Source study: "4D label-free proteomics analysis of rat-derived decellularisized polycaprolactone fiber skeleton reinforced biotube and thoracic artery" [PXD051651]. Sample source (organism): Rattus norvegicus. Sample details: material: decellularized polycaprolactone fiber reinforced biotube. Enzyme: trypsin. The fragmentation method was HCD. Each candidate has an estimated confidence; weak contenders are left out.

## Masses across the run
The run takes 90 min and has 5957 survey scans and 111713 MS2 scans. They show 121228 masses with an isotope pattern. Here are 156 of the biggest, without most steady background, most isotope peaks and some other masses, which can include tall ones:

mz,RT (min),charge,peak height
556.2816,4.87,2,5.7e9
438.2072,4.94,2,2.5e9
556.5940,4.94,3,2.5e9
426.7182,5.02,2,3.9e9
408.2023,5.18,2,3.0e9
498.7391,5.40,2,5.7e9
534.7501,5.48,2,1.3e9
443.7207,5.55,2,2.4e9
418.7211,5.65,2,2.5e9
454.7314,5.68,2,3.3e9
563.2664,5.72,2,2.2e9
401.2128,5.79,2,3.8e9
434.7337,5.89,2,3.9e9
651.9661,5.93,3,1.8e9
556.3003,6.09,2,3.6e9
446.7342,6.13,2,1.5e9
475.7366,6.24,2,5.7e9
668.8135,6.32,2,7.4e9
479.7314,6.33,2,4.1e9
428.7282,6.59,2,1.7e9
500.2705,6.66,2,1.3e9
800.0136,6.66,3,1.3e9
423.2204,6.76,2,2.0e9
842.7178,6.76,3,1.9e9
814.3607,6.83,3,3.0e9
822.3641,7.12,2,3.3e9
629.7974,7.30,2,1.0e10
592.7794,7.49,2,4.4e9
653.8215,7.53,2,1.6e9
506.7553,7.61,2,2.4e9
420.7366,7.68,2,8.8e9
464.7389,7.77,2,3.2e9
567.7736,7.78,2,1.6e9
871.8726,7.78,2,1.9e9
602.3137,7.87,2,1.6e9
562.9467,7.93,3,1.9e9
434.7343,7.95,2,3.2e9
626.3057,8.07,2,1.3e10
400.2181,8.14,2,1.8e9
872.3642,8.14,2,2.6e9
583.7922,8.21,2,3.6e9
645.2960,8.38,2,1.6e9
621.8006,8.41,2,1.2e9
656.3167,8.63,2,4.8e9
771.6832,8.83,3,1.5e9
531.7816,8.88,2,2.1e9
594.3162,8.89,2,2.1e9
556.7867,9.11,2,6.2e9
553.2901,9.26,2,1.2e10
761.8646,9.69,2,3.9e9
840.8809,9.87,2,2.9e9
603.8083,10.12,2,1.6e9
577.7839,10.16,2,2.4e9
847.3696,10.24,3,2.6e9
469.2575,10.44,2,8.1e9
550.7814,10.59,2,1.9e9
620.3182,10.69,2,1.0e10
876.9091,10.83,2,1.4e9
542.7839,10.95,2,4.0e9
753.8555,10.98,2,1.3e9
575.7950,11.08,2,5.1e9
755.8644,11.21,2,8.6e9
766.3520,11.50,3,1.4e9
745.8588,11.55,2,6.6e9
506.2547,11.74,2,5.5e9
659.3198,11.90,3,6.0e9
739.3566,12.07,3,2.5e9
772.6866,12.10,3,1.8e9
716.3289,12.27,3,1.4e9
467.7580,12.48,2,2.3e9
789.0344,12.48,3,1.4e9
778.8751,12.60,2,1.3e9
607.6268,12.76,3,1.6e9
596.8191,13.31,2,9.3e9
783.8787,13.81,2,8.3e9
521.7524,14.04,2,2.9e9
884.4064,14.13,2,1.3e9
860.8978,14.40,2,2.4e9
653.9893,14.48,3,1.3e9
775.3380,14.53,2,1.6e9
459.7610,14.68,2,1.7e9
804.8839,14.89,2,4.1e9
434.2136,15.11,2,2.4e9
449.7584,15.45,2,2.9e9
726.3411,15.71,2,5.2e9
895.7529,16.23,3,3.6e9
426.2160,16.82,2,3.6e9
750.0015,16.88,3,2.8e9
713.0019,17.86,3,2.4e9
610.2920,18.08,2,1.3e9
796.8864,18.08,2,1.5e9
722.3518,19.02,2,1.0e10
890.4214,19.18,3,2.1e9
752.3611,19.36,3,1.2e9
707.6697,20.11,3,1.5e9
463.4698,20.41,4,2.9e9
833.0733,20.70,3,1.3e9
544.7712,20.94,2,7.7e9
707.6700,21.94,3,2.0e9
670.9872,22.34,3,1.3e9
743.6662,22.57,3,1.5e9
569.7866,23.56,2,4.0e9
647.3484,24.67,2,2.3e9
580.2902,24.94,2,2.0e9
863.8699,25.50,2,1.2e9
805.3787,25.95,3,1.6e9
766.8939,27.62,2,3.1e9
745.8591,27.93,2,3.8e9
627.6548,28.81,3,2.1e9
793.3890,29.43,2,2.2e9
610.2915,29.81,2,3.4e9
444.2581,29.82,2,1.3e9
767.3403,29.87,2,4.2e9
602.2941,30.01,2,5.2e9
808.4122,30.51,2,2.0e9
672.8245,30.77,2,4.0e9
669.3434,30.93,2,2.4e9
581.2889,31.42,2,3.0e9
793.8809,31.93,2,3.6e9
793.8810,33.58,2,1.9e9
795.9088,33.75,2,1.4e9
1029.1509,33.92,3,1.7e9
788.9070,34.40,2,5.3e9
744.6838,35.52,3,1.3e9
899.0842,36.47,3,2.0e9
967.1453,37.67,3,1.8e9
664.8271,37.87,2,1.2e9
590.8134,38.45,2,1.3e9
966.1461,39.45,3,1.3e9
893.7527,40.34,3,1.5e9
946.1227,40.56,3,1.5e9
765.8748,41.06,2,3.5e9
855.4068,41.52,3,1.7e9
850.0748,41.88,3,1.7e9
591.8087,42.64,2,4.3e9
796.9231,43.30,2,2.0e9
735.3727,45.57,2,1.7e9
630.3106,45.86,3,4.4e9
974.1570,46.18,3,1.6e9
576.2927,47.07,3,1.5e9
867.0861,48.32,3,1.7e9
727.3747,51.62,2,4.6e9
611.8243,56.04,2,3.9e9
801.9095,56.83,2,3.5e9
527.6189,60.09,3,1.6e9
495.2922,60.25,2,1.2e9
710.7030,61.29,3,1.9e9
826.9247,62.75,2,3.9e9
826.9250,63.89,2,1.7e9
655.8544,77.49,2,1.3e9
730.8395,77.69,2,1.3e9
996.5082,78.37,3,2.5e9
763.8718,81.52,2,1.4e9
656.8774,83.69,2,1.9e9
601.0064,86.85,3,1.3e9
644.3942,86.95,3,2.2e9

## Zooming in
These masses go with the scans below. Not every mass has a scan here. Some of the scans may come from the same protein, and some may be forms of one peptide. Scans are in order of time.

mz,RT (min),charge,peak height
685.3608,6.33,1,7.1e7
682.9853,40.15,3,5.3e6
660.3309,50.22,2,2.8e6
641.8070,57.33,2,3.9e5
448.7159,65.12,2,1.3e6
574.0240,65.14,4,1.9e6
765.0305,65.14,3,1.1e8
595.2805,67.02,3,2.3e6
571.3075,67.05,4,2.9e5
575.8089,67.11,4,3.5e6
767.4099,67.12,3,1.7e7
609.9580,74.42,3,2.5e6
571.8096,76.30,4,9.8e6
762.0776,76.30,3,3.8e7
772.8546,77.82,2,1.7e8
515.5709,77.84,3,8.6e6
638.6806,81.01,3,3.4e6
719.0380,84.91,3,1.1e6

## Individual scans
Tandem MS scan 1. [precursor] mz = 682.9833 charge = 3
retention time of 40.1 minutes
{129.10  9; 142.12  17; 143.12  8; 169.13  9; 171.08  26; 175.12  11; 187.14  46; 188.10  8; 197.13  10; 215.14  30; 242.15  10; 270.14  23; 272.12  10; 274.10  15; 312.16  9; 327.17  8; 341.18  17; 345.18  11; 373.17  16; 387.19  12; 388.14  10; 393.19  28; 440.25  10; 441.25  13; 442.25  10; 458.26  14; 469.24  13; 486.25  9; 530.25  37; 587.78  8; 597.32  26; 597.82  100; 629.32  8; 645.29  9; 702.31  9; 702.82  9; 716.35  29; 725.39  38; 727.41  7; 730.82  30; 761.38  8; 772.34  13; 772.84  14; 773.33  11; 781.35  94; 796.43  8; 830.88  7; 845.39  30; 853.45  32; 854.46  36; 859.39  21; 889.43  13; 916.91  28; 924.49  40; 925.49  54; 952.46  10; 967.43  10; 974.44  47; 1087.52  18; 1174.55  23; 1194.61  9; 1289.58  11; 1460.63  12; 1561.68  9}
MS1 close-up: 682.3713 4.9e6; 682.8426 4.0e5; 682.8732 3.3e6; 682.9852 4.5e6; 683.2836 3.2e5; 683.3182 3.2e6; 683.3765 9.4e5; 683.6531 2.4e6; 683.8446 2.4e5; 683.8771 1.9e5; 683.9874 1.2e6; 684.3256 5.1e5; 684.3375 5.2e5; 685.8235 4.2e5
Fragment matches: 175.12 = y1 +R; 393.19 = y3 +SM; 530.25 = y4 +H; 629.32 = y5 +V; 716.35 = y6 +S; 845.39 = y7 +E; 974.44 = y8 +E; 1087.52 = y9 +L; 1174.55 = y10 +S; 587.78 = y10++; 1289.58 = y11 +D; 645.29 = y11++; 702.31 = y12++ +N; 1460.63 = y13 +G; 730.82 = y13++; 1561.68 = y14 +T; 781.35 = y14++; 830.88 = y15++ +V; 859.39 = y16++ +G; 916.91 = y17++ +D; 967.43 = y18++ +T; 215.14 = b2 +LT; 387.19 = b4 +DG; 486.25 = b5 +V; 772.34 = y14-H2O++; 197.13 = b2-H2O; 312.16 = b3-H2O; 187.14 = a2; 458.26 = a5; 272.12 = internal-DGV; 274.10 = internal-TDG; 373.17 = internal-TDGV; 388.14 = internal-TGND; 702.82 = y12++ iso1; 772.84 = y14-H2O++ iso1
Top candidate: LTDGVTGNDSLEESVHSMR 99%

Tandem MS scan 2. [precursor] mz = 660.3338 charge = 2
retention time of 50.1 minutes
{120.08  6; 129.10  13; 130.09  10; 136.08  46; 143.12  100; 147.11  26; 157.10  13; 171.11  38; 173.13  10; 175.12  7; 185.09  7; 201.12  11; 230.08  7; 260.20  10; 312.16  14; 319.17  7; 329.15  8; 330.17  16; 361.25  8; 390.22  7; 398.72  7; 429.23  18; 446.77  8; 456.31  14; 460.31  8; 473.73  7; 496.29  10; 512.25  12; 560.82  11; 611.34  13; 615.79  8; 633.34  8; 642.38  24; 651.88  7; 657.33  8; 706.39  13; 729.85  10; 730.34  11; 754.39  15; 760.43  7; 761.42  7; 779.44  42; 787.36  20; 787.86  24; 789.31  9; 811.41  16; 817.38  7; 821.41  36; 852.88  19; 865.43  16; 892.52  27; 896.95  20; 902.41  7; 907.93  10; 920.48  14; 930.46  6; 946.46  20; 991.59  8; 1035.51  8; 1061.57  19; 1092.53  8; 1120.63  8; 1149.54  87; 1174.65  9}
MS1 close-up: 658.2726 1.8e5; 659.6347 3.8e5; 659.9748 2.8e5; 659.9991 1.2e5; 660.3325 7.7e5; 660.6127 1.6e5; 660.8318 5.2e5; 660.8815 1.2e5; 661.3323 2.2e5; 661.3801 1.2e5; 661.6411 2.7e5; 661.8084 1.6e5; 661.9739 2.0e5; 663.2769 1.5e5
Fragment matches: 147.11 = y1 +K; 361.25 = y3 +LT; 460.31 = y4 +V; 706.39 = y6 +MD; 821.41 = y7 +D; 920.48 = y8 +V; 1035.51 = y9 +D; 1092.53 = y10 +G; 1149.54 = y11 +G; 171.11 = b2 +AV; 129.10 = y1-H2O; 130.09 = y1-NH3; 143.12 = a2; 230.08 = internal-GGD; 329.15 = internal-VGGD; 429.23 = internal-DVLT
Top candidate: AVGGDVDMDVLTK 90%

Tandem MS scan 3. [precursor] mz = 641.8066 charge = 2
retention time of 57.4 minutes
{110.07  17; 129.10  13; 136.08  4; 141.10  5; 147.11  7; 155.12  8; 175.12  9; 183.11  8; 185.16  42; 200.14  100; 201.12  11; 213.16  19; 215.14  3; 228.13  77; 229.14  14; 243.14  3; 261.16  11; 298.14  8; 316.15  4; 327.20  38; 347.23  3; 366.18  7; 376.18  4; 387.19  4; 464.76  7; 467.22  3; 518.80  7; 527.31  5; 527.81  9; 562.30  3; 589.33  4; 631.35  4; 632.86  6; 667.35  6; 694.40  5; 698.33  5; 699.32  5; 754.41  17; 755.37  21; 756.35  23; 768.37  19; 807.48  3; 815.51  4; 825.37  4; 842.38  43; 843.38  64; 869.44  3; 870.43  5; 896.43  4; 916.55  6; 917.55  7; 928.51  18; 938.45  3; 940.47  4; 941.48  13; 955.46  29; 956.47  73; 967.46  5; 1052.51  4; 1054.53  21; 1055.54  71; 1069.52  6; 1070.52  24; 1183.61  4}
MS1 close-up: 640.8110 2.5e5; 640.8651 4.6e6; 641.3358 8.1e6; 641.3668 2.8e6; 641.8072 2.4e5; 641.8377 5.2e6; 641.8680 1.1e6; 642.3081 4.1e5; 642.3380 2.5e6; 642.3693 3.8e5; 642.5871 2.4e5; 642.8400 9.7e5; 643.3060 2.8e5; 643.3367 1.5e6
Fragment matches: 175.12 = y1 +R; 768.37 = y6; 896.43 = y7 +Q; 967.46 = y8 +A; 316.15 = b3 +DSL; 387.19 = b4 +A; 699.32 = b7 +QPS; 298.14 = b3-H2O
Top candidate: DSLAQPSFFDR 40%

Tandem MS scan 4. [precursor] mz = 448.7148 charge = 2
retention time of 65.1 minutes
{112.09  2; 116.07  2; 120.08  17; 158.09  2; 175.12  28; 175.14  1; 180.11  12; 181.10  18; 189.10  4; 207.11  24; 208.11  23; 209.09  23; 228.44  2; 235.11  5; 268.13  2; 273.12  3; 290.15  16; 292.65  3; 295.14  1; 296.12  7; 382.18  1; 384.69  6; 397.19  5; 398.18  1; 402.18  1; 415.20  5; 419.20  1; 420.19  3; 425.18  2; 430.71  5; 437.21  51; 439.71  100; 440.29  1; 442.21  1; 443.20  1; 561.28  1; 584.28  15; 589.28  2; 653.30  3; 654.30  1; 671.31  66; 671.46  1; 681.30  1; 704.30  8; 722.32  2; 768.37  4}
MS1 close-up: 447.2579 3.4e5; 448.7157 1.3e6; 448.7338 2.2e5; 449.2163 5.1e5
Fragment matches: 175.12 = y1 +R; 290.15 = y2 +D; 437.21 = y3 +F; 584.28 = y4 +F; 292.65 = y4++; 671.31 = y5 +S; 768.37 = y6 +P; 384.69 = y6++; 722.32 = b6; 158.09 = y1-NH3; 273.12 = y2-NH3; 419.20 = y3-H2O; 420.19 = y3-NH3; 653.30 = y5-H2O; 208.11 = b2-H2O; 209.09 = b2-NH3; 295.14 = b3-H2O; 296.12 = b3-NH3; 442.21 = b4-H2O; 443.20 = b4-NH3; 589.28 = b5-H2O; 704.30 = b6-H2O; 439.71 = precursor-H2O++; 207.11 = internal-SF-CO; 235.11 = internal-SF; 382.18 = internal-SFF; 112.09 = imm. R-NH3; 120.08 = imm. F
Top candidate: QPSFFDR 99%

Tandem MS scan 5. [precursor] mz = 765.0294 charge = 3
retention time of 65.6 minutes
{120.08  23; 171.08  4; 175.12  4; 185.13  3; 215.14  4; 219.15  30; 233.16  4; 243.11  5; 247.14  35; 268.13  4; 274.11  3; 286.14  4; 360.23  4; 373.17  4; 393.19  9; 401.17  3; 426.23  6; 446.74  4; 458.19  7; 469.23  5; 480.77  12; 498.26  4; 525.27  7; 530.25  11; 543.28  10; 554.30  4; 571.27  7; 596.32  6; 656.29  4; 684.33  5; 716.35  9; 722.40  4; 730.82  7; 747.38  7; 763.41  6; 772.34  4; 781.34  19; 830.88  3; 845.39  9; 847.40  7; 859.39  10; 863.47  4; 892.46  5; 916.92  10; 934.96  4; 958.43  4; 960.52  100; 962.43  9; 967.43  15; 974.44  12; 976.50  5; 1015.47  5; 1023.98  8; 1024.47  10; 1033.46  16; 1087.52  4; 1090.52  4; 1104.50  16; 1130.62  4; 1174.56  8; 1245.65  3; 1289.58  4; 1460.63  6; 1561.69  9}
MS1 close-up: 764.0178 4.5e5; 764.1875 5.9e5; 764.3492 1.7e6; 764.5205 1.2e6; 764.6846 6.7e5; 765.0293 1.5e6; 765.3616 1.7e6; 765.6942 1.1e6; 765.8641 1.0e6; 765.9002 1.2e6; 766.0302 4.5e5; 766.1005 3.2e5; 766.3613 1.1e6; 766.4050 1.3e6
Compared with scan 1, this peptide measures about 246.14 Da heavier. The peaks in common include scan 1's y13, y13++, y14, y14++, y15++, y16++, y17++ and y18++.
Fragment matches: 175.12 = y1 +R; 393.19 = y3 +SM; 530.25 = y4 +H; 716.35 = y6 +SV; 845.39 = y7 +E; 974.44 = y8 +E; 1087.52 = y9 +L; 1174.56 = y10 +S; 1289.58 = y11 +D; 1460.63 = y13 +GN; 730.82 = y13++; 1561.69 = y14 +T; 781.34 = y14++; 830.88 = y15++ +V; 859.39 = y16++ +G; 916.92 = y17++ +D; 967.43 = y18++ +T; 1023.98 = y19++ +L; 247.14 = b2 +VF; 360.23 = b3 +L; 772.34 = y14-H2O++; 958.43 = y18-H2O++; 1015.47 = y19-NH3++; 219.15 = a2; 215.14 = internal-LT; 274.11 = internal-TDG; 373.17 = internal-TDGV; 120.08 = imm. F
Top candidate: VFLTDGVTGNDSLEESVHSMR 99%

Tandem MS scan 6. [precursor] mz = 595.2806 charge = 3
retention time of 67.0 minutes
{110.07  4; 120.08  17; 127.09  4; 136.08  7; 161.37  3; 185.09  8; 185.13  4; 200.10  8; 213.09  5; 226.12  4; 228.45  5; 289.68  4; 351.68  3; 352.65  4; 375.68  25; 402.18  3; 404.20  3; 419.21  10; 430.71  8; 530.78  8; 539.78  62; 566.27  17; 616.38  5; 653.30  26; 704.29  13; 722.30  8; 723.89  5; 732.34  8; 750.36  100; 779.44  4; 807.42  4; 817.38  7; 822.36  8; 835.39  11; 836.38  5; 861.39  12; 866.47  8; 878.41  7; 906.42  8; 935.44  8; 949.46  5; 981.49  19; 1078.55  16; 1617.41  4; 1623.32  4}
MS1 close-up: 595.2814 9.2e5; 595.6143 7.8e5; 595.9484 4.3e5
Fragment matches: 419.21 = y3 +FD[-18.0106]R; 566.27 = y4 +F; 653.30 = y5 +S; 750.36 = y6 +P; 375.68 = y6++; 878.41 = y7 +Q; 949.46 = y8 +A; 722.30 = b6; 835.39 = b7 +L; 906.42 = b8 +A; 402.18 = y3-NH3; 732.34 = y6-H2O; 861.39 = y7-NH3; 430.71 = y7-H2O++; 704.29 = b6-H2O; 352.65 = b6-H2O++; 817.38 = b7-H2O; 185.09 = internal-PS; 185.13 = internal-LA; 200.10 = internal-AQ; 120.08 = imm. F
Top candidate: EKDFDSLAQPSFFD[-18.0106]R 85%

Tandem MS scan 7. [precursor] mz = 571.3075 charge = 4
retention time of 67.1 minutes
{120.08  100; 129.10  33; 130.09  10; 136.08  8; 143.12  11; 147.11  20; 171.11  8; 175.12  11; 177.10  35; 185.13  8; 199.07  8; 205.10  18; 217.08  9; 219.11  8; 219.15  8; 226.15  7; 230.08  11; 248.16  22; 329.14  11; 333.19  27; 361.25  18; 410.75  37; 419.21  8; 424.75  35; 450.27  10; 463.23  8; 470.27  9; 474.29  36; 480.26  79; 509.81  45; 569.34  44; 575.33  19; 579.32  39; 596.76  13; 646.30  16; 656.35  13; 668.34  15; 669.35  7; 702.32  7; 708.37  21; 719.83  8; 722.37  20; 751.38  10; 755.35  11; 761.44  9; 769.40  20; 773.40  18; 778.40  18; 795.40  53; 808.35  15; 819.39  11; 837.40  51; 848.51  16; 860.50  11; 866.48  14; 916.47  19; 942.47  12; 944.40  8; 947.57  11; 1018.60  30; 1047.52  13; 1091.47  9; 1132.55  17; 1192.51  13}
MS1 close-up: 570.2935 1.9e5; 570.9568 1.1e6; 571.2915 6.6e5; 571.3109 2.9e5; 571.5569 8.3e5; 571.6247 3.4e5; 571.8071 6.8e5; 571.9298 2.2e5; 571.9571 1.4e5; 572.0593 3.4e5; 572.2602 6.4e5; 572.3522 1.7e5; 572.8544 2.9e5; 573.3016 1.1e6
Fragment matches: 147.11 = y1 +K; 248.16 = y2 +T; 361.25 = y3 +L; 575.33 = y5 +DV; 722.37 = y6 +M[+15.9949]; 837.40 = y7 +D; 419.21 = y7++; 470.27 = b4; 569.34 = b5 +V; 848.51 = b8 +PT[-18.0106]V; 424.75 = b8++; 947.57 = b9 +V; 474.29 = b9++; 1018.60 = b10 +A; 509.81 = b10++; 129.10 = y1-H2O; 130.09 = y1-NH3; 773.40 = y7-CH4SO; 819.39 = y7-H2O; 120.08 = b2-H2O++; 177.10 = b3-H2O++; 143.12 = internal-VA-CO; 171.11 = internal-VA; 230.08 = internal-GGD; 329.14 = internal-VGGD; 450.27 = internal-PT[-18.0106]VVA
Top candidate: KQNVVPT[-18.0106]VVAVGGDVDM[+15.9949]DVLTK 85%

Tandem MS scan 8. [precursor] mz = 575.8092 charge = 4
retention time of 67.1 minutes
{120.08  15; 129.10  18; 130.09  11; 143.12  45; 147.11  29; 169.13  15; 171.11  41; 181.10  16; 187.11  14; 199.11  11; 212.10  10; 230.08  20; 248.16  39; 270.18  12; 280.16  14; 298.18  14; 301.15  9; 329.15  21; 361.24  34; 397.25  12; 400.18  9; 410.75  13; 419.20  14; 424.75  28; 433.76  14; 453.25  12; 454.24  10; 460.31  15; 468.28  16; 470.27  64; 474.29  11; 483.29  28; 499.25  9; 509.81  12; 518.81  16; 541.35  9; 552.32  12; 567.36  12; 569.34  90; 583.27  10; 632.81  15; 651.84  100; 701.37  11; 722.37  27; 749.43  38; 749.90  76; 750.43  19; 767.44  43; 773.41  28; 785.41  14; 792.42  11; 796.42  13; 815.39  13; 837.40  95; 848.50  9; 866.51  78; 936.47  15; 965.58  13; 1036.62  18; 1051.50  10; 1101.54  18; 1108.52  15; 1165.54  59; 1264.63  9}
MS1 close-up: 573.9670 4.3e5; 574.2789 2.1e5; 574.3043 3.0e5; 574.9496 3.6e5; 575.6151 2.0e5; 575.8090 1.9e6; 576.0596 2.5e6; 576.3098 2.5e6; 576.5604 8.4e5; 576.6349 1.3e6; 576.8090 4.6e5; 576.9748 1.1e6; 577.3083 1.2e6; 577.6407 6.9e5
Compared with scan 7, this peptide measures about 18.01 Da heavier. The peaks in common include scan 7's b4, b5, y1, y2, y3, y6, y7 and y7++. Moved by the same mass, divided by the ion's charge: scan 7's b8 to 866.51, b8++ to 433.76, b9 to 965.58, b9++ to 483.29, b10 to 1036.62.
Fragment matches: 147.11 = y1 +K; 248.16 = y2 +T; 361.24 = y3 +L; 460.31 = y4 +V; 722.37 = y6 +M[+15.9949]D; 837.40 = y7 +D; 419.20 = y7++; 936.47 = y8 +V; 1051.50 = y9 +D; 1108.52 = y10 +G; 1165.54 = y11 +G; 583.27 = y11++; 632.81 = y12++ +V; 470.27 = b4; 569.34 = b5 +V; 767.44 = b7 +PT; 866.51 = b8 +V; 433.76 = b8++; 965.58 = b9 +V; 483.29 = b9++; 1036.62 = b10 +A; 518.81 = b10++; 129.10 = y1-H2O; 130.09 = y1-NH3; 773.41 = y7-CH4SO; 1101.54 = y11-CH4SO; 120.08 = b2-H2O++; 453.25 = b4-NH3; 552.32 = b5-NH3; 749.43 = b7-H2O; 848.50 = b8-H2O; 424.75 = b8-H2O++; 474.29 = b9-H2O++; 509.81 = b10-H2O++; 143.12 = internal-VA-CO; 171.11 = internal-VA; 181.10 = internal-PT-H2O; 199.11 = internal-PT; 230.08 = internal-GGD; 270.18 = internal-VVA; 280.16 = internal-VPT-H2O; 298.18 = internal-VPT; 329.15 = internal-VGGD; 397.25 = internal-VVPT; 468.28 = internal-PTVVA
Top candidate: KQNVVPTVVAVGGDVDM[+15.9949]DVLTK 99%

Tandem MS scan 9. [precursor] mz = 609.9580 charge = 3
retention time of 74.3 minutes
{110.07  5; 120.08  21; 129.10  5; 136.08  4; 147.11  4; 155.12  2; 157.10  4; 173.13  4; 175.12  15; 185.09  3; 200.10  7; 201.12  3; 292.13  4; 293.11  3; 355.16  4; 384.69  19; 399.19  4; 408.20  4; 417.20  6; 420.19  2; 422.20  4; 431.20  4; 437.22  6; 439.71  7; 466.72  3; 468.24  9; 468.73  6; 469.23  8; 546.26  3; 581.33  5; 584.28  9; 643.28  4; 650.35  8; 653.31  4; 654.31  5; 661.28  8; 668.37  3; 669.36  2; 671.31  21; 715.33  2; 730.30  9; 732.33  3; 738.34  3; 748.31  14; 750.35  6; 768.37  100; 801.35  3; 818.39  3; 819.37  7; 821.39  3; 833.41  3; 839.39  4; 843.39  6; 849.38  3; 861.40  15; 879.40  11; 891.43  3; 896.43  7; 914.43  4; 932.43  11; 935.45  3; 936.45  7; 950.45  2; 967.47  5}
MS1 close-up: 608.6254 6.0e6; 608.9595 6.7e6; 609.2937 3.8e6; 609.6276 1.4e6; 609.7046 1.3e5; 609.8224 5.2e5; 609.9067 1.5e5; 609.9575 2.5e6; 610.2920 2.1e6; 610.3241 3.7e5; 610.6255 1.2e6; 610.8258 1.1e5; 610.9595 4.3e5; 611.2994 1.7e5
Compared with scan 4, this peptide measures about 931.44 Da heavier. Shared peaks include that scan's y1, y3, y4, y5, y6 and y6++.
Fragment matches: 175.12 = y1 +R; 437.22 = y3 +FD; 584.28 = y4 +F; 671.31 = y5 +S; 768.37 = y6 +P; 384.69 = y6++; 896.43 = y7 +Q; 967.47 = y8 +A; 399.19 = b3 +[+26.0157]-EKD; 546.26 = b4 +F; 661.28 = b5 +D; 748.31 = b6 +S; 861.40 = b7 +L; 431.20 = b7++; 932.43 = b8 +A; 466.72 = b8++; 420.19 = y3-NH3; 653.31 = y5-H2O; 750.35 = y6-H2O; 879.40 = y7-NH3; 439.71 = y7-H2O++; 643.28 = b5-H2O; 730.30 = b6-H2O; 843.39 = b7-H2O; 422.20 = b7-H2O++; 914.43 = b8-H2O; 833.41 = a7; 157.10 = internal-PS-CO; 173.13 = internal-SL-CO; 185.09 = internal-PS; 200.10 = internal-AQ; 201.12 = internal-SL; 120.08 = imm. F
Top candidate: [+26.0157]-EKDFDSLAQPSFFDR 80%

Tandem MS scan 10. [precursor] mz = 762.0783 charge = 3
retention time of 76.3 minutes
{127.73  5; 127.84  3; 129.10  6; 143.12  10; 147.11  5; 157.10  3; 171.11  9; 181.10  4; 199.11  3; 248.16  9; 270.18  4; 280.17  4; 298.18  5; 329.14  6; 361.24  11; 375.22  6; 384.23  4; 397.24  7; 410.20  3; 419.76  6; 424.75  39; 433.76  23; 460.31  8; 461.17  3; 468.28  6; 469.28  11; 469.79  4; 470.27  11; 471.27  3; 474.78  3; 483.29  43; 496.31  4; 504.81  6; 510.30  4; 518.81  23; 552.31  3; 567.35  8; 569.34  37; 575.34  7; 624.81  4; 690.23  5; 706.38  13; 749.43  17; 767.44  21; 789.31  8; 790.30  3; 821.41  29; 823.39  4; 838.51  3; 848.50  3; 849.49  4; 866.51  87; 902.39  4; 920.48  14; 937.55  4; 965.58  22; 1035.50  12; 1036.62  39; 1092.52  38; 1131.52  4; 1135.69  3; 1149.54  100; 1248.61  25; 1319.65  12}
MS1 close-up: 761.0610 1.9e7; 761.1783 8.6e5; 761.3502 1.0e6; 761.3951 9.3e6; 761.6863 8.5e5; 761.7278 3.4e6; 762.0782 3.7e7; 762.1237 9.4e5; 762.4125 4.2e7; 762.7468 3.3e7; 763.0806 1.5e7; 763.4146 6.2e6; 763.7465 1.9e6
Compared with scan 8, the neutral mass is about 15.99 Da lighter. Shared peaks include scan 8's b9, b9++, b10, b10++, y1, y2, y3 and y4. Shifted by that mass: that scan's y6 to 706.38, y7 to 821.41, y8 to 920.48, y9 to 1035.50, y10 to 1092.52.
Fragment matches: 147.11 = y1 +K; 248.16 = y2 +T; 361.24 = y3 +L; 460.31 = y4 +V; 575.34 = y5 +D; 706.38 = y6 +M; 821.41 = y7 +D; 920.48 = y8 +V; 1035.50 = y9 +D; 1092.52 = y10 +G; 1149.54 = y11 +G; 1248.61 = y12 +V; 624.81 = y12++; 1319.65 = y13 +A; 470.27 = b4; 569.34 = b5 +V; 767.44 = b7 +PT; 384.23 = b7++; 866.51 = b8 +V; 433.76 = b8++; 965.58 = b9 +V; 483.29 = b9++; 1036.62 = b10 +A; 518.81 = b10++; 1135.69 = b11 +V; 129.10 = y1-H2O; 552.31 = b5-NH3; 749.43 = b7-H2O; 375.22 = b7-H2O++; 848.50 = b8-H2O; 849.49 = b8-NH3; 424.75 = b8-H2O++; 474.78 = b9-NH3++; 510.30 = b10-NH3++; 143.12 = internal-VA-CO; 157.10 = internal-VG; 171.11 = internal-VA; 181.10 = internal-PT-H2O; 199.11 = internal-PT; 270.18 = internal-VVA; 280.17 = internal-VPT-H2O; 298.18 = internal-VPT; 329.14 = internal-VGGD; 397.24 = internal-VVPT; 461.17 = internal-DVDM; 468.28 = internal-PTVVA; 567.35 = internal-PTVVAV
Top candidate: KQNVVPTVVAVGGDVDMDVLTK 99%

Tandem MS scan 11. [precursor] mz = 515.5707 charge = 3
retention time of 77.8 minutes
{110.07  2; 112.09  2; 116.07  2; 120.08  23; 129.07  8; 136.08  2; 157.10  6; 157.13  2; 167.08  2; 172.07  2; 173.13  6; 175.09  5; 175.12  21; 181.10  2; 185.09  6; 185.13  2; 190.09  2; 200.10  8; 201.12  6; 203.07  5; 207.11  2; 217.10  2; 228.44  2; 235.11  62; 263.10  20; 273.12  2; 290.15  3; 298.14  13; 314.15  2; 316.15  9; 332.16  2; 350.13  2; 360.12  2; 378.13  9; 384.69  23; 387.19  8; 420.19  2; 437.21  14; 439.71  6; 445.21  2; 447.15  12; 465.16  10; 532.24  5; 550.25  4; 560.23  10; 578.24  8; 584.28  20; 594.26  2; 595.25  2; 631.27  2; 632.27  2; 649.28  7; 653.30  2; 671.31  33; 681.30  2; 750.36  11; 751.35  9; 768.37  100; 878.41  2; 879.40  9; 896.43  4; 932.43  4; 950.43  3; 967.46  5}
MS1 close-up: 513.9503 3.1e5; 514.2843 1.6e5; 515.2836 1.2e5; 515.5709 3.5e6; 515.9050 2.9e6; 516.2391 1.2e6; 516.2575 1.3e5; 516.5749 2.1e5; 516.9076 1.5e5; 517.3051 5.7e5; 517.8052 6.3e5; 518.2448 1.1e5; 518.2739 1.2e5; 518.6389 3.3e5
Against scan 4, this peptide measures about 648.28 Da heavier. Shared peaks include that scan's y1, y2, y3, y4, y5, y6 and y6++.
Fragment matches: 175.12 = y1 +R; 290.15 = y2 +D; 437.21 = y3 +F; 584.28 = y4 +F; 671.31 = y5 +S; 768.37 = y6 +P; 384.69 = y6++; 896.43 = y7 +Q; 967.46 = y8 +A; 263.10 = b2 +DF; 378.13 = b3 +D; 465.16 = b4 +S; 578.24 = b5 +L; 649.28 = b6 +A; 273.12 = y2-NH3; 420.19 = y3-NH3; 653.30 = y5-H2O; 750.36 = y6-H2O; 878.41 = y7-H2O; 879.40 = y7-NH3; 439.71 = y7-H2O++; 950.43 = y8-NH3; 360.12 = b3-H2O; 447.15 = b4-H2O; 560.23 = b5-H2O; 631.27 = b6-H2O; 235.11 = a2; 350.13 = a3; 550.25 = a5; 157.10 = internal-PS-CO; 157.13 = internal-LA-CO; 167.08 = internal-PS-H2O; 173.13 = internal-SL-CO; 185.09 = internal-PS; 185.13 = internal-LA; 200.10 = internal-AQ; 201.12 = internal-SL; 203.07 = internal-DS; 298.14 = internal-DSL-H2O; 316.15 = internal-DSL; 387.19 = internal-DSLA; 594.26 = internal-PSFFD; 112.09 = imm. R-NH3; 120.08 = imm. F
Top candidate: DFDSLAQPSFFDR 99%

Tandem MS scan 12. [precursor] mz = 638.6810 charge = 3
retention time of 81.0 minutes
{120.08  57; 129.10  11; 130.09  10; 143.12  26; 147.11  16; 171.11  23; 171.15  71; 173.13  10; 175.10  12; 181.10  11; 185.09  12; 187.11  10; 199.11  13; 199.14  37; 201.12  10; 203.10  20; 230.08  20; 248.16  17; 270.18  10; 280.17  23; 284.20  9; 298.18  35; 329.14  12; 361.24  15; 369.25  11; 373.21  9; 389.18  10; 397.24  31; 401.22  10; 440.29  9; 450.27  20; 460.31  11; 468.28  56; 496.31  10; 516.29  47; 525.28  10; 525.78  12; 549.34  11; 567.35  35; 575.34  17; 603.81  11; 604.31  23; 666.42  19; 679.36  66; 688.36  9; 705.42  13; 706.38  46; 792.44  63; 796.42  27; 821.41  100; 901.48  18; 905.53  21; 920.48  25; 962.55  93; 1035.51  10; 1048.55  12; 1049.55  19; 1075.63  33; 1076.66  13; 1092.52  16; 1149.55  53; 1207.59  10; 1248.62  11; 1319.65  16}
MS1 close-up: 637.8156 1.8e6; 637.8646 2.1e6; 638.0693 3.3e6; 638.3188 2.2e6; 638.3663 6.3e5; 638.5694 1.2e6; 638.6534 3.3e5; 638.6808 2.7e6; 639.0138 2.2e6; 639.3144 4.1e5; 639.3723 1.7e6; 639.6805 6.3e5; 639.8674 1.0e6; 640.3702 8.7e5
Compared with scan 10, the neutral mass is about 370.19 Da lighter. The peaks in common include scan 10's y6, y7, y8, y9, y10, y11, y12 and y13. Shifted by that mass: scan 10's b5 to 199.14 (b2 here), b7 to 397.24 (b4 here), b8 to 496.31 (b5 here), b10 to 666.42 (b7 here).
Fragment matches: 147.11 = y1 +K; 248.16 = y2 +T; 361.24 = y3 +L; 460.31 = y4 +V; 575.34 = y5 +D; 706.38 = y6 +M; 821.41 = y7 +D; 920.48 = y8 +V; 1035.51 = y9 +D; 1092.52 = y10 +G; 1149.55 = y11 +G; 1248.62 = y12 +V; 1319.65 = y13 +A; 199.14 = b2 +VV; 397.24 = b4 +PT; 496.31 = b5 +V; 666.42 = b7 +VA; 129.10 = y1-H2O; 130.09 = y1-NH3; 171.15 = a2; 230.08 = internal-GGD; 270.18 = internal-VVA; 280.17 = internal-VPT-H2O; 298.18 = internal-VPT; 329.14 = internal-VGGD; 468.28 = internal-PTVVA; 567.35 = internal-PTVVAV
Top candidate: VVPTVVAVGGDVDMDVLTK 99%

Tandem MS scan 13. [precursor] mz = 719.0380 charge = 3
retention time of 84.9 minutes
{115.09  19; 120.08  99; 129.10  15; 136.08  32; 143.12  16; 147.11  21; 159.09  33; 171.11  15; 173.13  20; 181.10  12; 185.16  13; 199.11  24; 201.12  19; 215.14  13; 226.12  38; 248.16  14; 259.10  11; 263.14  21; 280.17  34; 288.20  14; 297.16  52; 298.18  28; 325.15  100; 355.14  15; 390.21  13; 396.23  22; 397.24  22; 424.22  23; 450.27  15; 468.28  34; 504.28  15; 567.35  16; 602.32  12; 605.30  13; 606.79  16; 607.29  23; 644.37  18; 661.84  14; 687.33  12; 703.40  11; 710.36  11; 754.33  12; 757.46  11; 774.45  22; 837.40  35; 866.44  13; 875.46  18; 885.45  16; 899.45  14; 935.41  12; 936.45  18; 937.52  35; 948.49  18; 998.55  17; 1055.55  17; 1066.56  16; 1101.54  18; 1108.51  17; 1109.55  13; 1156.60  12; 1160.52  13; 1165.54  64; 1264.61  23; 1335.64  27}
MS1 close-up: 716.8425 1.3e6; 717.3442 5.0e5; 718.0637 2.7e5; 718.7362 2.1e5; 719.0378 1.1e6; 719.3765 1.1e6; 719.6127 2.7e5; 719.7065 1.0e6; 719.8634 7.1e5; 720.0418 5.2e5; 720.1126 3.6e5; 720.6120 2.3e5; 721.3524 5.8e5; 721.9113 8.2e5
Against scan 8, this peptide measures about 145.12 Da lighter. Recurring here: scan 8's y1, y2, y7, y10 and y11. Moved by the same mass: that scan's b4 to 325.15 (b3 here), b5 to 424.22 (b4 here).
Fragment matches: 147.11 = y1 +K; 248.16 = y2 +T; 837.40 = y7; 1108.51 = y10 +GDV; 1165.54 = y11 +G; 1264.61 = y12 +V; 1335.64 = y13 +A; 866.44 = y17++; 325.15 = b3 +[-17.0265]-QNV; 424.22 = b4 +V; 129.10 = y1-H2O; 1101.54 = y11-CH4SO; 605.30 = b6-NH3; 297.16 = a3; 396.23 = a4; 280.17 = internal-VPT-H2O; 298.18 = internal-VPT; 397.24 = internal-VVPT; 468.28 = internal-PTVVA; 567.35 = internal-PTVVAV
Top candidate: [-17.0265]-QNVVPTVVAVGGDVDM[+15.9949]DVLTK 90%

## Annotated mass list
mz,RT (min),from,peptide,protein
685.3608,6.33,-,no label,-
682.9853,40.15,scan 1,LTDGVTGNDSLEESVHSMR,Col6a2
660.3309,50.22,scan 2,AVGGDVDMDVLTK,Col6a2
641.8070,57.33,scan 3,DSLAQPSFFDR (only a guess),"Col6a2, if the peptide is right"
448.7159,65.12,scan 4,QPSFFDR,Col6a2
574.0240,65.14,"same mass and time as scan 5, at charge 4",VFLTDGVTGNDSLEESVHSMR,Col6a2
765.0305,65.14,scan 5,VFLTDGVTGNDSLEESVHSMR,Col6a2
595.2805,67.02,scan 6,EKDFDSLAQPSFFD[-18.0106]R,Col6a2
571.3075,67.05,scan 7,KQNVVPT[-18.0106]VVAVGGDVDM[+15.9949]DVLTK,Col6a2
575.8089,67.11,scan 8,KQNVVPTVVAVGGDVDM[+15.9949]DVLTK,Col6a2
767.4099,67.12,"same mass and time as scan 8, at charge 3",KQNVVPTVVAVGGDVDM[+15.9949]DVLTK,Col6a2
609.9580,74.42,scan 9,[+26.0157]-EKDFDSLAQPSFFDR (uncertain),"Col6a2, if the peptide is right"
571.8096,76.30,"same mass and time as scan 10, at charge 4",KQNVVPTVVAVGGDVDMDVLTK,Col6a2
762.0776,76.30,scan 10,KQNVVPTVVAVGGDVDMDVLTK,Col6a2
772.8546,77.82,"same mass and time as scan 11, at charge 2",DFDSLAQPSFFDR,Col6a2
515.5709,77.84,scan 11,DFDSLAQPSFFDR,Col6a2
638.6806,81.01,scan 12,VVPTVVAVGGDVDMDVLTK,Col6a2
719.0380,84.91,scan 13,[-17.0265]-QNVVPTVVAVGGDVDM[+15.9949]DVLTK,Col6a2

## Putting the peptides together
- Scans 1, 2, 4, 5, 6, 7, 8, 10, 11, 12 and 13: 9 peptides of Collagen alpha-2(VI) chain (Col6a2, A6JKC0). These scans cover residues 953-995 and 1007-1021 of its 1027 residues. Scans 3 and 9 may belong here too.